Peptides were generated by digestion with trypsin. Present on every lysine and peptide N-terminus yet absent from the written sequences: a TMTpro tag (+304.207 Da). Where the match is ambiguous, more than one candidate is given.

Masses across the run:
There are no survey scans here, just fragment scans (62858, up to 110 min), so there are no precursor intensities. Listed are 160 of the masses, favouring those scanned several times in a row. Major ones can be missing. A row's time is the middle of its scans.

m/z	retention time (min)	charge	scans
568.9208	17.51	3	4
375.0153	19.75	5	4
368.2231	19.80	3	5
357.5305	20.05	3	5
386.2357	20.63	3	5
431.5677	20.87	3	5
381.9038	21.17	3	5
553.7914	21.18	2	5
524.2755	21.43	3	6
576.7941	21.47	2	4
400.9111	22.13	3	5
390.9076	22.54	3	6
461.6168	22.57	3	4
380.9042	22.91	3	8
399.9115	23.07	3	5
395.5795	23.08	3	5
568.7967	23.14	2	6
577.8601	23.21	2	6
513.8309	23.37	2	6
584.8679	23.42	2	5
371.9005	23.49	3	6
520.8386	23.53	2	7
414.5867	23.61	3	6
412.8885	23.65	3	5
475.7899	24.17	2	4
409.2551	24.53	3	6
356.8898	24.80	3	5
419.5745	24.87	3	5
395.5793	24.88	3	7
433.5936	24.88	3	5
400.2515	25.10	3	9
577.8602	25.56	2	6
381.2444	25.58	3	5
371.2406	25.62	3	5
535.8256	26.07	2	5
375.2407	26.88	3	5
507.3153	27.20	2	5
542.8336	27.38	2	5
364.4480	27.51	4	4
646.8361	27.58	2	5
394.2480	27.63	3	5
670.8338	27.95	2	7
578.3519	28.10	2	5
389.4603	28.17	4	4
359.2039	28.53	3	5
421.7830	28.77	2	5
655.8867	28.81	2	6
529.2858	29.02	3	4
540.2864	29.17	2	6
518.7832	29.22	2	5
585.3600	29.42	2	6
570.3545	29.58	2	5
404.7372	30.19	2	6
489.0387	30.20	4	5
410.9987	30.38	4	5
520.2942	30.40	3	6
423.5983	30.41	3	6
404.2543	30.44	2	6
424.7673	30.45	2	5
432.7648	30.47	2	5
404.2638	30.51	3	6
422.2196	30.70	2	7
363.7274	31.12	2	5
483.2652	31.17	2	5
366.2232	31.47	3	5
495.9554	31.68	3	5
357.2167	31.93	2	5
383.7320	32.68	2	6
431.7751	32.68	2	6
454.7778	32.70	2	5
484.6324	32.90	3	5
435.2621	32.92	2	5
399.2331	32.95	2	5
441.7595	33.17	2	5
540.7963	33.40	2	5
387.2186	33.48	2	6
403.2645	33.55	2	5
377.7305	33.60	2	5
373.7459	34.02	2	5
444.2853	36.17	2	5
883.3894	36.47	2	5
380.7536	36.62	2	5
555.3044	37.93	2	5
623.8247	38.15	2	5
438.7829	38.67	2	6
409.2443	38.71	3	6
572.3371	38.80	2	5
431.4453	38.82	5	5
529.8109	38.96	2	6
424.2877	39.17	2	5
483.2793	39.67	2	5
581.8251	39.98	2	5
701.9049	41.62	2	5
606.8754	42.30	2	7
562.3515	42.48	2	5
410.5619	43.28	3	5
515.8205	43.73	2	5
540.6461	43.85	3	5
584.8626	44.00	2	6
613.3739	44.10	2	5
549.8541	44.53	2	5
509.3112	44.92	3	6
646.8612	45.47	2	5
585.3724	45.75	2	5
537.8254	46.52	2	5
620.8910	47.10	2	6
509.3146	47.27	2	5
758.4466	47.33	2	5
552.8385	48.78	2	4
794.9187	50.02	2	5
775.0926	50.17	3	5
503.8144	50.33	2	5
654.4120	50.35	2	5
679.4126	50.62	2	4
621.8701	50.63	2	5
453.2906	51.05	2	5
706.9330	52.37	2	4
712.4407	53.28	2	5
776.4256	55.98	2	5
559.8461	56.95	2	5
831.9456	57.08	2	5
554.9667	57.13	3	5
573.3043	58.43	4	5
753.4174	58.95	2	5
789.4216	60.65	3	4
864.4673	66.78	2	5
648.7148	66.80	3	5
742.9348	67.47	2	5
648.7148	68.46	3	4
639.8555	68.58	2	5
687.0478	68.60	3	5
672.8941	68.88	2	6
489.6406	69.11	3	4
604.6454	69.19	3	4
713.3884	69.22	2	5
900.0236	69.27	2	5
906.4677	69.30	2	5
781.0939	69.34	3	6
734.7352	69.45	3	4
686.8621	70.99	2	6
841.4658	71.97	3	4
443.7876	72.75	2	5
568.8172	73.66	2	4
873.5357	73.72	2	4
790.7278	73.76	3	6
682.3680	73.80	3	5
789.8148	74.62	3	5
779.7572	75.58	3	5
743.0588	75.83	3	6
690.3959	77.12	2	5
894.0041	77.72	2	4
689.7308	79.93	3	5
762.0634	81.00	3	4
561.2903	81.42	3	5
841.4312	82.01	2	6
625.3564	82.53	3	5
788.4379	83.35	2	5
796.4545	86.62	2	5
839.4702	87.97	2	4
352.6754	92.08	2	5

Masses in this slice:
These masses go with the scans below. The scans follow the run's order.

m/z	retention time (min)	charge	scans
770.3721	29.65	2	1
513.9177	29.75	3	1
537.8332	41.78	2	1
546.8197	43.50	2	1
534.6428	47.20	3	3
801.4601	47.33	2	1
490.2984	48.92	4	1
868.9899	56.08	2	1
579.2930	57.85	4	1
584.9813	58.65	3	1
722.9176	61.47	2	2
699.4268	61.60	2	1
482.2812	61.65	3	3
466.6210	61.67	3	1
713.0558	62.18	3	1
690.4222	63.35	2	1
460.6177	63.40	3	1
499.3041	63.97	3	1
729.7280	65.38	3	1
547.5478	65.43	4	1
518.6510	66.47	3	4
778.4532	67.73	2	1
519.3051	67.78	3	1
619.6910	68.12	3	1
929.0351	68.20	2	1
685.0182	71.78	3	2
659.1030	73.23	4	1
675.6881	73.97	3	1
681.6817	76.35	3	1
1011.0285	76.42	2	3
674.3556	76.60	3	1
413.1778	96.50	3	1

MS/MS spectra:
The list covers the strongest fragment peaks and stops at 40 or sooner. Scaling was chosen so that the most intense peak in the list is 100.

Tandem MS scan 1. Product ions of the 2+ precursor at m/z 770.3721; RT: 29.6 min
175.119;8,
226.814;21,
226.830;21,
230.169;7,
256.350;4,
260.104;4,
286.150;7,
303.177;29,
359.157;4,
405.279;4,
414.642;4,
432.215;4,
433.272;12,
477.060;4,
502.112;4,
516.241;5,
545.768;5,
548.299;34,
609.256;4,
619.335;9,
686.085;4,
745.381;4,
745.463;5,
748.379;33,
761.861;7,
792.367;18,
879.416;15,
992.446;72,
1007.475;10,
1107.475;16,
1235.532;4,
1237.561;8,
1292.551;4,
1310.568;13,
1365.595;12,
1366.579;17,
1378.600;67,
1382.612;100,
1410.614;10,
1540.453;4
Assignments:
mz,ion
175.119,y1 +R
303.177,y2 +Q
432.215,y3 +E
792.367,y6 +MQT
992.446,y8 +AE
1107.475,y9 +D
433.272,b1 +Q
548.299,b2 +D
619.335,b3 +A
748.379,b4 +E
879.416,b5 +M
1007.475,b6 +Q
1237.561,b8 +TE
286.150,y2-NH3
516.241,y4-NH3
405.279,a1
761.861,precursor-NH3^2
260.104,MQ internal
359.157,QTE internal
Proposed peptides: {"QDAEMQTEQR": 0.99}

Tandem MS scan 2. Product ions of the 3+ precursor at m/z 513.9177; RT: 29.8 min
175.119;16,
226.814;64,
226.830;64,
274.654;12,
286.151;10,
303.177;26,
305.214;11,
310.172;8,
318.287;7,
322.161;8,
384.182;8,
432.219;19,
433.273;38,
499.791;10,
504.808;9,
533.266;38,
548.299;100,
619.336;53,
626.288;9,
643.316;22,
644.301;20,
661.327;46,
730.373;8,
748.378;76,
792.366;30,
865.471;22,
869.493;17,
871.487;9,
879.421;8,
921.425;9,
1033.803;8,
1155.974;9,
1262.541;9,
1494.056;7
Same neutral mass as scan 1, in a different charge state and at about the same time. Recurring here: scan 1's b2, b3, b4, b5, y1, y2, y3 and y6.
Assignments:
mz,ion
175.119,y1 +R
303.177,y2 +Q
432.219,y3 +E
533.266,y4 +T
661.327,y5 +Q
792.366,y6 +M
433.273,b1 +Q
548.299,b2 +D
619.336,b3 +A
748.378,b4 +E
879.421,b5 +M
286.151,y2-NH3
643.316,y5-H2O
644.301,y5-NH3
322.161,y5-H2O^2
730.373,b4-H2O
305.214,tag ion
Proposed peptides: {"QDAEMQTEQR": 0.99}

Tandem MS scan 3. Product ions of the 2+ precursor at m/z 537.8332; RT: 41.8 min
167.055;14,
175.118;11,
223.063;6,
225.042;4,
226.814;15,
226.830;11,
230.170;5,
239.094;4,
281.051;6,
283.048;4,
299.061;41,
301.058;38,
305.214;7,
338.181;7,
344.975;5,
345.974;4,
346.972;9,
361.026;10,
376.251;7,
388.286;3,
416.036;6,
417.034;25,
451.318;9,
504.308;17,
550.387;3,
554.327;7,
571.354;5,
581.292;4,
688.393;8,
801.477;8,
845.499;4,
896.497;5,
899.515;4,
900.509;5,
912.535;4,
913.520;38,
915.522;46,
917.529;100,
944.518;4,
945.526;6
Assignments:
mz,ion
175.118,y1 +R
571.354,y5
376.251,b1 +A
504.308,b2 +Q
688.393,b4 +PS
801.477,b5 +L
554.327,y5-NH3
305.214,tag ion
Proposed peptides: {"AQPSLVR": 0.90}

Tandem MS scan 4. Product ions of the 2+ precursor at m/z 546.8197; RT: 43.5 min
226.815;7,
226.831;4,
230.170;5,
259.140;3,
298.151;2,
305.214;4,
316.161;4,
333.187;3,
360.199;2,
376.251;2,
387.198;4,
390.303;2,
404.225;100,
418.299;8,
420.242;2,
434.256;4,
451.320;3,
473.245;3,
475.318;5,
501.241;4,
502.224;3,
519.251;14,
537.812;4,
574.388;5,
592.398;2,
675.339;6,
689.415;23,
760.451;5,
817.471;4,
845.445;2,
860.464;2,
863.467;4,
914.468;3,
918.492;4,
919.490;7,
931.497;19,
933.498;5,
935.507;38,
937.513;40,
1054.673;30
Assignments:
mz,ion
333.187,y3 +GTR
404.225,y4 +A
519.251,y5 +N[Deamidated]
675.339,y7 +GV
418.299,b1 +L
475.318,b2 +G
574.388,b3 +V
689.415,b4 +N[Deamidated]
760.451,b5 +A
817.471,b6 +G
259.140,y2-NH3
316.161,y3-NH3
387.198,y4-NH3
501.241,y5-H2O
502.224,y5-NH3
390.303,a1
537.812,precursor-H2O^2
305.214,tag ion
Proposed peptides: {"LGVN[Deamidated]AGTR": 0.99}

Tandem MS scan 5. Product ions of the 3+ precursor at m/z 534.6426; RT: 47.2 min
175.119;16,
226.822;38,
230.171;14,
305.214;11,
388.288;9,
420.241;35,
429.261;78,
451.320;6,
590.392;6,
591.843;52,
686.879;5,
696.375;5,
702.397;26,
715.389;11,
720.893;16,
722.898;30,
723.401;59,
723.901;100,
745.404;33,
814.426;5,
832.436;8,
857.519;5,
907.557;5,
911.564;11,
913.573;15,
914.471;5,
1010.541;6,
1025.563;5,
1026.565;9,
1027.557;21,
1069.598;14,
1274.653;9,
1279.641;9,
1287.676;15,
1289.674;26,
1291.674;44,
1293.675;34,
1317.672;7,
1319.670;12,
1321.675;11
Assignments:
mz,ion
175.119,y1 +R
857.519,y4 +SYK
429.261,y4^2
1069.598,y6 +PD
591.843,y7^2 +L
420.241,b1 +D
745.404,b4 +LPD
832.436,b5 +S
590.392,y2-NH3
814.426,b5-H2O
305.214,tag ion
Proposed peptides: {"DLPDSYKR": 0.99}

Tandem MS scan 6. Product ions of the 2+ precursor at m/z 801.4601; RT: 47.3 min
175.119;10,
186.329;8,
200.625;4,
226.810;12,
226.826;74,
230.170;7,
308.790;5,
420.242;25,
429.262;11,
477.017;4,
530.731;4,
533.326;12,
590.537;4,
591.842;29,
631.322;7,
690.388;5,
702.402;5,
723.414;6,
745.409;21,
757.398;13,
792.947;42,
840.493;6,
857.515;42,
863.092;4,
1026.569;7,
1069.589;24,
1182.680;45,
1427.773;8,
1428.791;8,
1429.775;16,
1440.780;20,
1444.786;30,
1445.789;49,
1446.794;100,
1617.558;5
Same neutral mass as scan 5, in a different charge state and at about the same time. Shared peaks include that scan's b1, b4, y1, y4, y4^2, y6 and y7^2.
Assignments:
mz,ion
175.119,y1 +R
857.515,y4 +SYK
429.262,y4^2
1069.589,y6 +PD
1182.680,y7 +L
591.842,y7^2
420.242,b1 +D
533.326,b2 +L
745.409,b4 +PD
840.493,y4-NH3
792.947,precursor-NH3^2
Proposed peptides: {"DLPDSYKR": 0.85}

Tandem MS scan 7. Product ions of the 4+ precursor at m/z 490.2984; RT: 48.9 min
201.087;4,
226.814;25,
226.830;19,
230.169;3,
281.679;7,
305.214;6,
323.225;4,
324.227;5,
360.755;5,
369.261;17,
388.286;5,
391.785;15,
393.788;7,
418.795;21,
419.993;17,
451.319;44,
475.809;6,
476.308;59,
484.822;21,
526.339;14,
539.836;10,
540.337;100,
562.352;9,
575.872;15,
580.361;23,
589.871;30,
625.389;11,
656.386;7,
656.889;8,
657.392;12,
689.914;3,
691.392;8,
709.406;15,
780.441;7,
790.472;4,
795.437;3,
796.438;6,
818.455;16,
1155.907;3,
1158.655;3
Assignments:
mz,ion
451.319,y1 +K
580.361,y2 +E
709.406,y3 +E
780.441,y4 +A
369.261,b1^2 +K
418.795,b2^2 +V
476.308,b3^2 +D
540.337,b4^2 +Q
589.871,b5^2 +V
625.389,b6^2 +A
689.914,b7^2 +E
562.352,y2-H2O
281.679,y2-H2O^2
691.392,y3-H2O
201.087,AE internal
305.214,tag ion
Proposed peptides: {"KVDQVAEEK": 0.99}

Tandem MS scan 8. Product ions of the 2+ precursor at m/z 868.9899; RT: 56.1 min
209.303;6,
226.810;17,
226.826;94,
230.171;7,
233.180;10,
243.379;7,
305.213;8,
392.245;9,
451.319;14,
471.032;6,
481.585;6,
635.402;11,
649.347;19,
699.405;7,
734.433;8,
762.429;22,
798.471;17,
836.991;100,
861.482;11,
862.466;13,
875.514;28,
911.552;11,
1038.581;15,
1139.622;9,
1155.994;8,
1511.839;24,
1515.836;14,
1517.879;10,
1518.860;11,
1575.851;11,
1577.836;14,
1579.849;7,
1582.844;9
Assignments:
mz,ion
451.319,y1 +K
699.405,y3 +TM[Oxidation]
862.466,y4 +Y
392.245,b1 +S
649.347,b3 +QE
762.429,b4 +I
875.514,b5 +I
1038.581,b6 +Y
1139.622,b7 +T
635.402,y3-CH4SO
798.471,y4-CH4SO
911.552,y5-CH4SO
734.433,a4
836.991,precursor-CH4SO^2
305.213,tag ion
Proposed peptides: {"SQEIIYTM[Oxidation]K": 0.99}

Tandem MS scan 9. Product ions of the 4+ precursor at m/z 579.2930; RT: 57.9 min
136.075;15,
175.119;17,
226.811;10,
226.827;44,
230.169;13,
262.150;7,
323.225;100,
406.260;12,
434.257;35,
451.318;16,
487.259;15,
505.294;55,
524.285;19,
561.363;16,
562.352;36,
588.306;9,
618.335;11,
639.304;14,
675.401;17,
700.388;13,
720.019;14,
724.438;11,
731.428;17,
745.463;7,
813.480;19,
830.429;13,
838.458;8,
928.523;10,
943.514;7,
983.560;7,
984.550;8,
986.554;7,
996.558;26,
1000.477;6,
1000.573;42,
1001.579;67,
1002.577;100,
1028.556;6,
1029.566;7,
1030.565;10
Assignments: no assignments
Proposed peptides: not identified

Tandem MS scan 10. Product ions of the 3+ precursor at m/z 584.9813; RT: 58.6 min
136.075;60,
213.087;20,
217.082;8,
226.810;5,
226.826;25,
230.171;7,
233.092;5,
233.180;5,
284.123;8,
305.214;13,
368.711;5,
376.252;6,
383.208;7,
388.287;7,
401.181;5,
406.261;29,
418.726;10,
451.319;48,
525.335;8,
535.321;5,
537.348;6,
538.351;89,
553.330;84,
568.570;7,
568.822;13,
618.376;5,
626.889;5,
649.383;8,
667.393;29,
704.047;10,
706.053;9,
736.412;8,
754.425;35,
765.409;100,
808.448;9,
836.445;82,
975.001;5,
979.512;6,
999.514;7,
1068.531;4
Assignments:
mz,ion
451.319,y1 +K
538.351,y2 +S
667.393,y3 +E
754.425,y4 +S
406.261,b1 +T
553.330,b2 +F
765.409,b4 +PD
836.445,b5 +A
999.514,b6 +Y
649.383,y3-H2O
736.412,y4-H2O
368.711,y4-H2O^2
535.321,b2-H2O
1068.531,b7-H2O
525.335,a2
808.448,a5
213.087,PD internal
217.082,SE internal
284.123,PDA internal
136.075,imm. Y
305.214,tag ion
Proposed peptides: {"TFPDAYSESK": 0.99}

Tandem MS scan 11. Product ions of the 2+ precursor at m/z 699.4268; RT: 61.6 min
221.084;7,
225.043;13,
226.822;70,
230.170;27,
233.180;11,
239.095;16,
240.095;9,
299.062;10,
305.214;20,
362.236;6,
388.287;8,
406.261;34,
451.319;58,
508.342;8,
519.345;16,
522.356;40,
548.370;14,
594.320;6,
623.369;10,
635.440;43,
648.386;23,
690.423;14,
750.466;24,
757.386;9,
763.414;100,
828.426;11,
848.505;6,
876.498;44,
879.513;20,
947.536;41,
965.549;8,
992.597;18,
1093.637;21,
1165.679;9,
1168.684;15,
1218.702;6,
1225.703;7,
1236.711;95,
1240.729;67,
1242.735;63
Assignments:
mz,ion
451.319,y1 +K
522.356,y2 +A
635.440,y3 +I
750.466,y4 +D
879.513,y5 +E
992.597,y6 +L
406.261,b1 +T
519.345,b2 +L
648.386,b3 +E
763.414,b4 +D
876.498,b5 +I
947.536,b6 +A
848.505,a5
690.423,precursor-H2O^2
305.214,tag ion
Proposed peptides: {"TLEDIAK": 0.99}

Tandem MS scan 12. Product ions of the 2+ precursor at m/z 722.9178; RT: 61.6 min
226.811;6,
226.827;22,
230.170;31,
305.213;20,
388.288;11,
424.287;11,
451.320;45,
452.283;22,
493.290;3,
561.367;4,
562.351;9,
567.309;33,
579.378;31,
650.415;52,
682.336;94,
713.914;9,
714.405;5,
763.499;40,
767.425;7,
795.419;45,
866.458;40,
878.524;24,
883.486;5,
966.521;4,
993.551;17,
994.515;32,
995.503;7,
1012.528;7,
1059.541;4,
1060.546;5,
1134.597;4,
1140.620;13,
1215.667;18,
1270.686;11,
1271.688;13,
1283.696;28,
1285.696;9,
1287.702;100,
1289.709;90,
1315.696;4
Assignments:
mz,ion
451.320,y1 +K
579.378,y2 +Q
650.415,y3 +A
763.499,y4 +I
878.524,y5 +D
993.551,y6 +D
452.283,b1 +F
567.309,b2 +D
682.336,b3 +D
795.419,b4 +I
866.458,b5 +A
994.515,b6 +Q
561.367,y2-H2O
562.351,y2-NH3
424.287,a1
767.425,a4
966.521,a6
713.914,precursor-H2O^2
714.405,precursor-NH3^2
305.213,tag ion
Proposed peptides: {"FDDIAQK": 0.99}

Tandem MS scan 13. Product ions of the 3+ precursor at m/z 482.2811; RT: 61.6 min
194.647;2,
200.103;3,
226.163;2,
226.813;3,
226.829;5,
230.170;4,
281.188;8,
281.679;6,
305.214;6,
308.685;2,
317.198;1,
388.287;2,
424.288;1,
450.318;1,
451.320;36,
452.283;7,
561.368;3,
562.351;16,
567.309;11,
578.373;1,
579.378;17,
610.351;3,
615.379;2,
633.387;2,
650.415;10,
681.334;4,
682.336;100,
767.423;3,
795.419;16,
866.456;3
The same neutral mass as scan 12, at another charge and at about the same time. Recurring here: that scan's b1, b2, b3, b4, b5, y1, y2 and y3.
Assignments:
mz,ion
451.320,y1 +K
226.163,y1^2
579.378,y2 +Q
650.415,y3 +A
452.283,b1 +F
567.309,b2 +D
682.336,b3 +D
795.419,b4 +I
866.456,b5 +A
561.368,y2-H2O
562.351,y2-NH3
281.679,y2-NH3^2
633.387,y3-NH3
317.198,y3-NH3^2
424.288,a1
767.423,a4
200.103,AQ internal
305.214,tag ion
Proposed peptides: {"FDDIAQK": 0.99}

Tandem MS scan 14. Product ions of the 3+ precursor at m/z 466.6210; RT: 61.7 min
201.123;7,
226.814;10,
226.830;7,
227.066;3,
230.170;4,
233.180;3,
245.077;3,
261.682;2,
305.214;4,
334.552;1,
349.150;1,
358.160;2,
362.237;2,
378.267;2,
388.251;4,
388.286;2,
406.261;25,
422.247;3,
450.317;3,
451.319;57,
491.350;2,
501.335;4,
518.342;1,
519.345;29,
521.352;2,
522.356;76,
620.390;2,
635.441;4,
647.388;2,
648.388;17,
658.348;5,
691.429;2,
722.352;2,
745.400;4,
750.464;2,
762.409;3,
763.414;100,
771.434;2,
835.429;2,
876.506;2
The same neutral mass as scan 11, at another charge and at about the same time. Shared peaks include scan 11's b2, b3, b4, b5, y1, y2, y3 and y4.
Assignments:
mz,ion
451.319,y1 +K
522.356,y2 +A
261.682,y2^2
635.441,y3 +I
750.464,y4 +D
406.261,b1 +T
519.345,b2 +L
648.388,b3 +E
763.414,b4 +D
876.506,b5 +I
501.335,b2-H2O
745.400,b4-H2O
378.267,a1
491.350,a2
620.390,a3
227.066,ED-H2O internal
245.077,ED internal
358.160,LED internal
305.214,tag ion
Proposed peptides: {"TLEDIAK": 0.99}

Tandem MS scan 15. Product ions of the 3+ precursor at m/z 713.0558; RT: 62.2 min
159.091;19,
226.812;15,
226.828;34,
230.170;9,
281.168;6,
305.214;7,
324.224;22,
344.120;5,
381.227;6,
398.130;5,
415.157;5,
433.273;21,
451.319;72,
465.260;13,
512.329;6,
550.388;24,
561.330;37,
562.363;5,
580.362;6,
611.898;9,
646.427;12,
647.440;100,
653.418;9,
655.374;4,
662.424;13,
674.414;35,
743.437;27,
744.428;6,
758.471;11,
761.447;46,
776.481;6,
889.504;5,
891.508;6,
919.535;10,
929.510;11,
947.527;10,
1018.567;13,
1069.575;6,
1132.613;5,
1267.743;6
Assignments:
mz,ion
451.319,y1 +K
550.388,y2 +V
647.440,y3 +P
324.224,y3^2
776.481,y4 +E
891.508,y5 +D
433.273,b1 +Q
561.330,b2 +Q
674.414,b3 +L
761.447,b4 +S
947.527,b5 +W
1018.567,b6 +A
1132.613,b7 +N
758.471,y4-H2O
743.437,b4-H2O
744.428,b4-NH3
929.510,b5-H2O
919.535,a5
344.120,NND internal
415.157,ANND internal
159.091,imm. W
305.214,tag ion
Proposed peptides: {"QQLSWANNDEPVK": 0.99}

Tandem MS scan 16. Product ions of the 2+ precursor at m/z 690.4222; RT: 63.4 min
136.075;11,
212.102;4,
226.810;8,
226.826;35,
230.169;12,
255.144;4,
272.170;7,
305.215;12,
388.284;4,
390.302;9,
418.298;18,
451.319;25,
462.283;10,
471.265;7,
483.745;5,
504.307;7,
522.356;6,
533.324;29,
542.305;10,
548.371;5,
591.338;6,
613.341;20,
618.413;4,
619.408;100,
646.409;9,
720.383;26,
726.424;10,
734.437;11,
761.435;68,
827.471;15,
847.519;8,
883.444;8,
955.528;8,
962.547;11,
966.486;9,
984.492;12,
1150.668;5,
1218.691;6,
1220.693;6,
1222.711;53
Assignments:
mz,ion
451.319,y1 +K
522.356,y2 +A
619.408,y3 +P
734.437,y4 +D
847.519,y5 +I
962.547,y6 +D
418.298,b1 +I
533.324,b2 +D
646.409,b3 +I
761.435,b4 +D
390.302,a1
618.413,a3
305.215,tag ion
Proposed peptides: {"IDIDPAK": 0.99}
Probably mixed in: AGASEYTMQTLAAAQPR, charge 3, m/z 690.69; its peaks: y2 272.170, y4 471.265, b3 504.307, y5 542.305, b4 591.338, y6 613.341, b5 720.383, y7 726.424, y8 827.471, b6 883.444, y9 955.528, b7 984.492

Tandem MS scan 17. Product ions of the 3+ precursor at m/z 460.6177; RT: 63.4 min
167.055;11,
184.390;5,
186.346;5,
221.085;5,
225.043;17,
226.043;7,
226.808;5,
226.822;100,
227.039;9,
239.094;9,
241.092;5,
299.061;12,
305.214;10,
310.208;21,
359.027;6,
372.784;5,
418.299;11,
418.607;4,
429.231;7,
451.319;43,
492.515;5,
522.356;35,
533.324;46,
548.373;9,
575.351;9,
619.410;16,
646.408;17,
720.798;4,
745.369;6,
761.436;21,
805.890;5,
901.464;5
Same neutral mass as scan 16, at another charge and at about the same time. Shared peaks include scan 16's b1, b2, b3, b4, y1, y2 and y3.
Assignments:
mz,ion
451.319,y1 +K
522.356,y2 +A
619.410,y3 +P
310.208,y3^2
418.299,b1 +I
533.324,b2 +D
646.408,b3 +I
761.436,b4 +D
305.214,tag ion
Proposed peptides: {"IDIDPAK": 0.99}

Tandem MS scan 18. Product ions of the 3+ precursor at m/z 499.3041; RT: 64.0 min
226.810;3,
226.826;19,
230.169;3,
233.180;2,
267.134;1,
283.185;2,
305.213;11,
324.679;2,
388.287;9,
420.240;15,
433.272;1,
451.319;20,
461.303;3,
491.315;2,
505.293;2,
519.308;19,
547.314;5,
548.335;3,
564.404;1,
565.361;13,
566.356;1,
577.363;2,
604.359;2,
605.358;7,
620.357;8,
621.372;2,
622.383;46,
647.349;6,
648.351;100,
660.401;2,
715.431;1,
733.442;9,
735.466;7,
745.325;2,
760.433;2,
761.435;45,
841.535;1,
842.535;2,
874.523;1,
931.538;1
Assignments:
mz,ion
451.319,y1 +K
565.361,y2 +N
283.185,y2^2
622.383,y3 +G
735.466,y4 +L
420.240,b1 +D
519.308,b2 +V
648.351,b3 +E
761.435,b4 +I
874.523,b5 +L
931.538,b6 +G
548.335,y2-NH3
605.358,y3-NH3
491.315,a2
620.357,a3
733.442,a4
305.213,tag ion
Proposed peptides: {"DVEILGNK": 0.99}

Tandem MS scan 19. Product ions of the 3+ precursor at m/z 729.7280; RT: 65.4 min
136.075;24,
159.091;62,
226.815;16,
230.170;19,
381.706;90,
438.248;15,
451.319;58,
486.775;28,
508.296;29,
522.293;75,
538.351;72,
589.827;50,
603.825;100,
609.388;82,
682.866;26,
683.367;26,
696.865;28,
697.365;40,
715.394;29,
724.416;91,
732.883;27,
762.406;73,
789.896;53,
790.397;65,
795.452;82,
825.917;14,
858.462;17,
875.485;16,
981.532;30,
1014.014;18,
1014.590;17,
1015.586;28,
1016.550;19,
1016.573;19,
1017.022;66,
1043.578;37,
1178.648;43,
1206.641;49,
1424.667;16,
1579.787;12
Assignments:
mz,ion
451.319,y1 +K
538.351,y2 +S
609.388,y3 +A
724.416,y4 +D
795.452,y5 +A
981.532,y6 +W
762.406,b4
381.706,b4^2
875.485,b5 +L
438.248,b5^2
486.775,b6^2 +P
1043.578,b7 +A
522.293,b7^2
1206.641,b8 +Y
603.825,b8^2
696.865,b9^2 +W
789.896,b11^2 +AD
858.462,b5-NH3
1015.586,a7
1178.648,a8
136.075,imm. Y
159.091,imm. W
697.365,b9^2+i
790.397,b11^2+i
Proposed peptides: {"REGDLPAYWADASK": 0.99}

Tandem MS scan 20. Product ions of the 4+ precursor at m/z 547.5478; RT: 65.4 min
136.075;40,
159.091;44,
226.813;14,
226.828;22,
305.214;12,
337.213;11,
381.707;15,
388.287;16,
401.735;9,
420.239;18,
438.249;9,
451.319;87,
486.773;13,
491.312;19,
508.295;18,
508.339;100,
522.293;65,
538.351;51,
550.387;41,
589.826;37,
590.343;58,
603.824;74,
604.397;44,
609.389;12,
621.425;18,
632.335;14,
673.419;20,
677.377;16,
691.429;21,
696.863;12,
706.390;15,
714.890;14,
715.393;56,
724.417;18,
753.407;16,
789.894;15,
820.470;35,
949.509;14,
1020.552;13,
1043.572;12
Same neutral mass as scan 19, at another charge and at about the same time. Shared peaks include scan 19's b7^2, b8^2, b9^2, b11^2, y1, y2, y3 and y4.
Assignments:
mz,ion
451.319,y1 +K
538.351,y2 +S
609.389,y3 +A
724.417,y4 +D
381.707,b4^2
438.249,b5^2 +L
486.773,b6^2 +P
1043.572,b7 +A
522.293,b7^2
603.824,b8^2 +Y
696.863,b9^2 +W
789.894,b11^2 +AD
136.075,imm. Y
159.091,imm. W
305.214,tag ion
Proposed peptides: {"REGDLPAYWADASK": 0.99}
Probably mixed in: SVLSEEALGK, charge 3, m/z 547.66; its peaks: b2 491.312, y2 508.339, b3 604.397, y3 621.425, b4 691.429, b5 820.470, b6 949.509, b7 1020.552

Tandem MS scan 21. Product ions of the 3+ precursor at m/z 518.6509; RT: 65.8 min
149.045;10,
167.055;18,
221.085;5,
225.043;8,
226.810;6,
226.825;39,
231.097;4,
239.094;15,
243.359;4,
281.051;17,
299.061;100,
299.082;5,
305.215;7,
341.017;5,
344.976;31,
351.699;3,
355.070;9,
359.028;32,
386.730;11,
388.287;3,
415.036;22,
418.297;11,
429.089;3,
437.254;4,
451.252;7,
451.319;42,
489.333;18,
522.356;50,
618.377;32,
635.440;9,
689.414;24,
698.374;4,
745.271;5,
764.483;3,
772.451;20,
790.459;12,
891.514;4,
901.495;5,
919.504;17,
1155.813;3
Assignments:
mz,ion
451.319,y1 +K
522.356,y2 +A
635.440,y3 +L
764.483,y4 +E
418.297,b1 +L
489.333,b2 +A
618.377,b3 +E
689.414,b4 +A
790.459,b5 +T
919.504,b6 +E
772.451,b5-H2O
901.495,b6-H2O
891.514,a6
305.215,tag ion
Proposed peptides: {"LAEATELAK": 0.99}

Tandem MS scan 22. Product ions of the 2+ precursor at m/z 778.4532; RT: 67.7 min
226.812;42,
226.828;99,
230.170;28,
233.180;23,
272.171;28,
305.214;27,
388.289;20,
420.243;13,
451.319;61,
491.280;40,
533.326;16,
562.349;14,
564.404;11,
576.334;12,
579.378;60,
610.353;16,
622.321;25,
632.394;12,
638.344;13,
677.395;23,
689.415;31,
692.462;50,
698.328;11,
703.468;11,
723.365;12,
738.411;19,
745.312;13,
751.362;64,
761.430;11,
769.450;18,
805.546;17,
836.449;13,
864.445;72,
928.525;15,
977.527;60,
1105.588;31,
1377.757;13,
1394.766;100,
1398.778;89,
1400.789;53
Assignments:
mz,ion
451.319,y1 +K
579.378,y2 +Q
692.462,y3 +L
805.546,y4 +L
491.280,b2 +GE
622.321,b3 +M
751.362,b4 +E
864.445,b5 +L
977.527,b6 +L
1105.588,b7 +Q
562.349,y2-NH3
723.365,a4
836.449,a5
769.450,precursor-H2O^2
305.214,tag ion
Proposed peptides: {"GEMELLQK": 0.99}

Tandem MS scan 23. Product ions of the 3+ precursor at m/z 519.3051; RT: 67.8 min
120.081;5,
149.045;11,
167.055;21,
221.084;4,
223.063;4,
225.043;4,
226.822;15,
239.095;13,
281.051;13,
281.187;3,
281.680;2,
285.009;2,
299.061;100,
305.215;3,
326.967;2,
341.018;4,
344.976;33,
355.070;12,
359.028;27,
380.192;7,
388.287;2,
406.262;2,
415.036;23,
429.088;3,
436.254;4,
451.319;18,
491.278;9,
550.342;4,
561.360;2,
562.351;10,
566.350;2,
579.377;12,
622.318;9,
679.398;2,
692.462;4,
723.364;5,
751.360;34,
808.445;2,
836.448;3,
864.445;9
The same neutral mass as scan 22, in a different charge state and at about the same time. The peaks in common include that scan's b2, b3, b4, b5, y1, y2 and y3.
Assignments:
mz,ion
451.319,y1 +K
579.377,y2 +Q
692.462,y3 +L
491.278,b2 +GE
622.318,b3 +M
751.360,b4 +E
864.445,b5 +L
562.351,y2-NH3
281.680,y2-NH3^2
723.364,a4
836.448,a5
305.215,tag ion
Proposed peptides: {"GEMELLQK": 0.99}

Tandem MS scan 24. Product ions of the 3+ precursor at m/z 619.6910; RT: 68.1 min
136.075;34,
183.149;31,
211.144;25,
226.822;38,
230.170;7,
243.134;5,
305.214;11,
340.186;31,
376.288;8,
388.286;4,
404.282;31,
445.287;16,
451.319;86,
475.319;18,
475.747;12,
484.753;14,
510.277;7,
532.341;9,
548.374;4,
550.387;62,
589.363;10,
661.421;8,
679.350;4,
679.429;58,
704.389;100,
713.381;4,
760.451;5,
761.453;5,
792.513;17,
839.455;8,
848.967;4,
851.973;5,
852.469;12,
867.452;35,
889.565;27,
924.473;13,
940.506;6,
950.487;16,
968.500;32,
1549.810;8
Assignments:
mz,ion
451.319,y1 +K
550.387,y2 +V
679.429,y3 +E
792.513,y4 +L
889.565,y5 +P
445.287,y5^2
404.282,b1 +V
475.319,b2 +A
532.341,b3 +G
589.363,b4 +G
704.389,b5 +D
867.452,b6 +Y
968.500,b7 +T
661.421,y3-H2O
950.487,b7-H2O
376.288,a1
839.455,a6
940.506,a7
183.149,PL-CO internal
211.144,PL internal
243.134,LE internal
340.186,PLE internal
136.075,imm. Y
305.214,tag ion
Proposed peptides: {"VAGGDYTPLEVK": 0.99}

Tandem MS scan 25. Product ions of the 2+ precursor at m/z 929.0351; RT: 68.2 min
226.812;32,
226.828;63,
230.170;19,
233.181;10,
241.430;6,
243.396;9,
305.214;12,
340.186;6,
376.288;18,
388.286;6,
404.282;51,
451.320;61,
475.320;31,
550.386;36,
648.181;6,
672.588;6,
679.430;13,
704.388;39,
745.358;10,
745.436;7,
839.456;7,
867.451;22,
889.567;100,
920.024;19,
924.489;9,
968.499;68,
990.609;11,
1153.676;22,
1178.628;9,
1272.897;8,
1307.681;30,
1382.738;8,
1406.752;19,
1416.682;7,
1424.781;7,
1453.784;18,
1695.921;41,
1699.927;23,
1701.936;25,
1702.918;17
Same neutral mass as scan 24, in a different charge state and at about the same time. Recurring here: that scan's b2, b5, b6, b7, y1, y2, y3 and y5.
Assignments:
mz,ion
451.320,y1 +K
550.386,y2 +V
679.430,y3 +E
889.567,y5 +PL
990.609,y6 +T
1153.676,y7 +Y
1382.738,y10 +GGD
1453.784,y11 +A
404.282,b1 +V
475.320,b2 +A
704.388,b5 +GGD
867.451,b6 +Y
968.499,b7 +T
1178.628,b9 +PL
1307.681,b10 +E
1406.752,b11 +V
376.288,a1
839.456,a6
920.024,precursor-H2O^2
340.186,PLE internal
305.214,tag ion
Proposed peptides: {"VAGGDYTPLEVK": 0.99}

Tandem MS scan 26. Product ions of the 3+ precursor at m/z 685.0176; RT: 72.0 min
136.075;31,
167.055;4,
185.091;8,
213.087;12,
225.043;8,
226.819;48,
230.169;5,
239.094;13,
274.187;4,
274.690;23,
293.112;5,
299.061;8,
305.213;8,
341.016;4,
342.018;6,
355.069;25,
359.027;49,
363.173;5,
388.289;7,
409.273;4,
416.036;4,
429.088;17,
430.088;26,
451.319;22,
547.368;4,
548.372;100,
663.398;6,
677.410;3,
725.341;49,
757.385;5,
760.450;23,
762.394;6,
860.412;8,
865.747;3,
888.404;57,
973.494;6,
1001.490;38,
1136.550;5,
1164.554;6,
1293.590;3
Assignments:
mz,ion
451.319,y1 +K
548.372,y2 +P
274.690,y2^2
663.398,y3 +D
760.450,y4 +P
725.341,b3 +SW[Dioxidation]D
888.404,b4 +Y
1001.490,b5 +L
1164.554,b6 +Y
1293.590,b7 +E
860.412,a4
973.494,a5
1136.550,a6
185.091,PD-CO internal
213.087,PD internal
293.112,YE internal
136.075,imm. Y
305.213,tag ion
Proposed peptides: {"SW[Dioxidation]DYLYEPDPK": 0.85}

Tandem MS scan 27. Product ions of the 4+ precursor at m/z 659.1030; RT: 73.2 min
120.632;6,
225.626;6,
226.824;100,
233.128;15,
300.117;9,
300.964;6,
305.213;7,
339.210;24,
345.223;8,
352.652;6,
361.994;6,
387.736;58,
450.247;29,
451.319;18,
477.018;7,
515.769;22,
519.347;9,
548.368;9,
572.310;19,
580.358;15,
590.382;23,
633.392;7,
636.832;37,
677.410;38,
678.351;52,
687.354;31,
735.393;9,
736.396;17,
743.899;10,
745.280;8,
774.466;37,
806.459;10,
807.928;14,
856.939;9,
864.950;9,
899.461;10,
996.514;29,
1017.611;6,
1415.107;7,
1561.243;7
Assignments:
mz,ion
451.319,y1 +K
580.358,y2 +E
677.410,y3 +P
339.210,y3^2
774.466,y4 +P
387.736,y4^2
633.392,b3 +TVQ
450.247,b5^2 +EH
515.769,b6^2 +M
572.310,b7^2 +I
636.832,b8^2 +E
687.354,b9^2 +T
743.899,b10^2 +L
807.928,b11^2 +Q
864.950,b12^2 +N
678.351,b9-H2O^2
305.213,tag ion
Proposed peptides: {"TVQEHMIETLQNMPPEK": 0.99}
Probably mixed in: TIASETAPYYLDAVR, charge 3, m/z 658.69; its peaks: y3 345.223, b2 519.347, b3 590.382, y6 736.396, b5 806.459, y7 899.461, y8 996.514

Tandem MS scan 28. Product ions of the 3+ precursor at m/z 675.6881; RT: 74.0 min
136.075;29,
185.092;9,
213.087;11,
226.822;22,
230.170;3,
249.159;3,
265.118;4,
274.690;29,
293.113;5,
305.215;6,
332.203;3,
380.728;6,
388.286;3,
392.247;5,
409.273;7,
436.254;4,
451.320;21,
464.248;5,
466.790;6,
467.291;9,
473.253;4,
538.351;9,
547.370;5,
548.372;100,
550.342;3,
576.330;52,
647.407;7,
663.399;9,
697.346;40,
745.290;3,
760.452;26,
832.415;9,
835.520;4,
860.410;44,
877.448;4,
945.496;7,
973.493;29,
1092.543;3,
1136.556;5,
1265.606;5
Relative to scan 26, this peptide measures about 27.99 Da lighter. The peaks in common include scan 26's y1, y2, y2^2, y3 and y4. Shifted by that mass: scan 26's b3 to 697.346, b4 to 860.410, b5 to 973.493, b6 to 1136.556, b7 to 1265.606.
Assignments:
mz,ion
451.320,y1 +K
548.372,y2 +P
274.690,y2^2
663.399,y3 +D
332.203,y3^2
760.452,y4 +P
380.728,y4^2
392.247,b1 +S
697.346,b3 +W[Trp->Kynurenin]D
860.410,b4 +Y
973.493,b5 +L
1136.556,b6 +Y
1265.606,b7 +E
832.415,a4
945.496,a5
185.092,PD-CO internal
213.087,PD internal
265.118,YE-CO internal
293.113,YE internal
136.075,imm. Y
305.215,tag ion
Proposed peptides: {"SW[Trp->Kynurenin]DYLYEPDPK": 0.90}

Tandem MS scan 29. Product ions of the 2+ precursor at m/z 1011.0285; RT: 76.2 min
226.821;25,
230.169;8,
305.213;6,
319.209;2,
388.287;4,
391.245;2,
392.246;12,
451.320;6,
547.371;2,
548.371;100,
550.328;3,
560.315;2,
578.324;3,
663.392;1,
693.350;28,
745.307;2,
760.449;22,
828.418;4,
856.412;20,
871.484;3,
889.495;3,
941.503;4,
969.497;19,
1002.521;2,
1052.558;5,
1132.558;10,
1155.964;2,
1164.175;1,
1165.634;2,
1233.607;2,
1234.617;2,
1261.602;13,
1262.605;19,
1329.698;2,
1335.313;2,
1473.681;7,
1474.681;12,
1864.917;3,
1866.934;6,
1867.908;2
Compared with scan 28, this peptide measures about 4.00 Da lighter. Recurring here: that scan's b1, y1, y2, y3 and y4. Moved by the same mass: that scan's b3 to 693.350, b4 to 856.412, b5 to 969.497, b6 to 1132.558, b7 to 1261.602.
Assignments:
mz,ion
451.320,y1 +K
548.371,y2 +P
663.392,y3 +D
760.449,y4 +P
889.495,y5 +E
1052.558,y6 +Y
1165.634,y7 +L
392.246,b1 +S
578.324,b2 +W
693.350,b3 +D
856.412,b4 +Y
969.497,b5 +L
1132.558,b6 +Y
1261.602,b7 +E
1473.681,b9 +PD
871.484,y5-H2O
560.315,b2-H2O
550.328,a2
828.418,a4
941.503,a5
1233.607,a7
1002.521,precursor-NH3^2
305.213,tag ion
1234.617,a7+i
1262.605,b7+i
1474.681,b9+i
Proposed peptides: {"SWDYLYEPDPK": 0.99}

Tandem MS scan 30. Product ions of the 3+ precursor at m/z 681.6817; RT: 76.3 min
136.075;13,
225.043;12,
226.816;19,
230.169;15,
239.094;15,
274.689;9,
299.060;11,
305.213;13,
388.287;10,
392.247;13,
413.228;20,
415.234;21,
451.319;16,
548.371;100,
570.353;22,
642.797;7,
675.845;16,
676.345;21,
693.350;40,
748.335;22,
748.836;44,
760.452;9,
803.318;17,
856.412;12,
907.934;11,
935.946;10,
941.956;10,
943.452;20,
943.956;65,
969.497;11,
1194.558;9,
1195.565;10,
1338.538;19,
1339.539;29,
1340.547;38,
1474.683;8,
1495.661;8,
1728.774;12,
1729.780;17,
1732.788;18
Relative to scan 29, this peptide measures about 21.98 Da heavier. Recurring here: that scan's b1, b3, b4, b5, y1 and y2. Moved by the same mass: scan 29's b9 to 1495.661.
Assignments:
mz,ion
451.319,y1 +K
548.371,y2 +P
274.689,y2^2
675.845,y8^2
392.247,b1 +S
693.350,b3 +WD
856.412,b4 +Y
969.497,b5 +L
1495.661,b9
136.075,imm. Y
305.213,tag ion
676.345,y8^2+i
Proposed peptides: {"SWDYLYEPDPK with a sodium ion in place of a proton (+21.982 Da) (unlocalised)": 0.90}

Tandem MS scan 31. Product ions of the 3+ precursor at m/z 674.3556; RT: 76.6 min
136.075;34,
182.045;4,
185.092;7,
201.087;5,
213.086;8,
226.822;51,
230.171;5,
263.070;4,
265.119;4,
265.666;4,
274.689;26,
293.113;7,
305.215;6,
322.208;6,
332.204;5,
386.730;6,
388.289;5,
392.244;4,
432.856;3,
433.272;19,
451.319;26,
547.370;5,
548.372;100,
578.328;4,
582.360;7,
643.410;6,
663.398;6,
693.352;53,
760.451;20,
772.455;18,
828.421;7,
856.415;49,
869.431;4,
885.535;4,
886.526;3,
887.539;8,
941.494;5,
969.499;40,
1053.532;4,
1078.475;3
The same neutral mass as scan 29, at another charge and at about the same time. The peaks in common include scan 29's b2, b3, b4, b5, y1, y2, y3 and y4.
Assignments:
mz,ion
451.319,y1 +K
548.372,y2 +P
274.689,y2^2
663.398,y3 +D
332.204,y3^2
760.451,y4 +P
392.244,b1 +S
578.328,b2 +W
693.352,b3 +D
856.415,b4 +Y
969.499,b5 +L
828.421,a4
185.092,PD-CO internal
213.086,PD internal
265.119,YE-CO internal
293.113,YE internal
136.075,imm. Y
305.215,tag ion
Proposed peptides: {"SWDYLYEPDPK": 0.99}

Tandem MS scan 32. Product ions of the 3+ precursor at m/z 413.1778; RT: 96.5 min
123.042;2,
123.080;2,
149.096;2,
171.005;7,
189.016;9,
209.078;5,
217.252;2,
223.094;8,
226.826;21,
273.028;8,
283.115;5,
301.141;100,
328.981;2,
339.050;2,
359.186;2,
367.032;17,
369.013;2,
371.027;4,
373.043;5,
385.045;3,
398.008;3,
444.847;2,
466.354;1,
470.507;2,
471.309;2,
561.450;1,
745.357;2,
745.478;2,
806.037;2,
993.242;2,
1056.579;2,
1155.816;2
Assignments: no assignments
Proposed peptides: unknown

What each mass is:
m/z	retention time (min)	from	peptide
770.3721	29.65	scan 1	QDAEMQTEQR
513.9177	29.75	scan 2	QDAEMQTEQR
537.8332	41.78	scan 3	AQPSLVR
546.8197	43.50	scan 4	LGVN[Deamidated]AGTR
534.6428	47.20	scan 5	DLPDSYKR
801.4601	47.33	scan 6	DLPDSYKR
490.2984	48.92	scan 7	KVDQVAEEK
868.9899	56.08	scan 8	SQEIIYTM[Oxidation]K
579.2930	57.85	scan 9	unknown
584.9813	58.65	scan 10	TFPDAYSESK
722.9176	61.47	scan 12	FDDIAQK
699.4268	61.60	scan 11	TLEDIAK
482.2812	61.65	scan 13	FDDIAQK
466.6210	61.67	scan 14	TLEDIAK
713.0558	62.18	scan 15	QQLSWANNDEPVK
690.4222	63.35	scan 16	IDIDPAK
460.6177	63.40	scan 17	IDIDPAK
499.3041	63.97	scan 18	DVEILGNK
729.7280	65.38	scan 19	REGDLPAYWADASK
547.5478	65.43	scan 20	REGDLPAYWADASK
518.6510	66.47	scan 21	LAEATELAK
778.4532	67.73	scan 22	GEMELLQK
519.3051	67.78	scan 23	GEMELLQK
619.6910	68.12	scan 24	VAGGDYTPLEVK
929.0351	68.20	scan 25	VAGGDYTPLEVK
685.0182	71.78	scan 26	SW[Dioxidation]DYLYEPDPK
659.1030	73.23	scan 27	TVQEHMIETLQNMPPEK
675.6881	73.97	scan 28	SW[Trp->Kynurenin]DYLYEPDPK
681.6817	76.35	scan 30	SWDYLYEPDPK and a sodium ion in place of a proton (+21.982 Da), position not fixed by the fragments
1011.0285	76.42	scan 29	SWDYLYEPDPK
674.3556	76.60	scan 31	SWDYLYEPDPK
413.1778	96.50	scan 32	unknown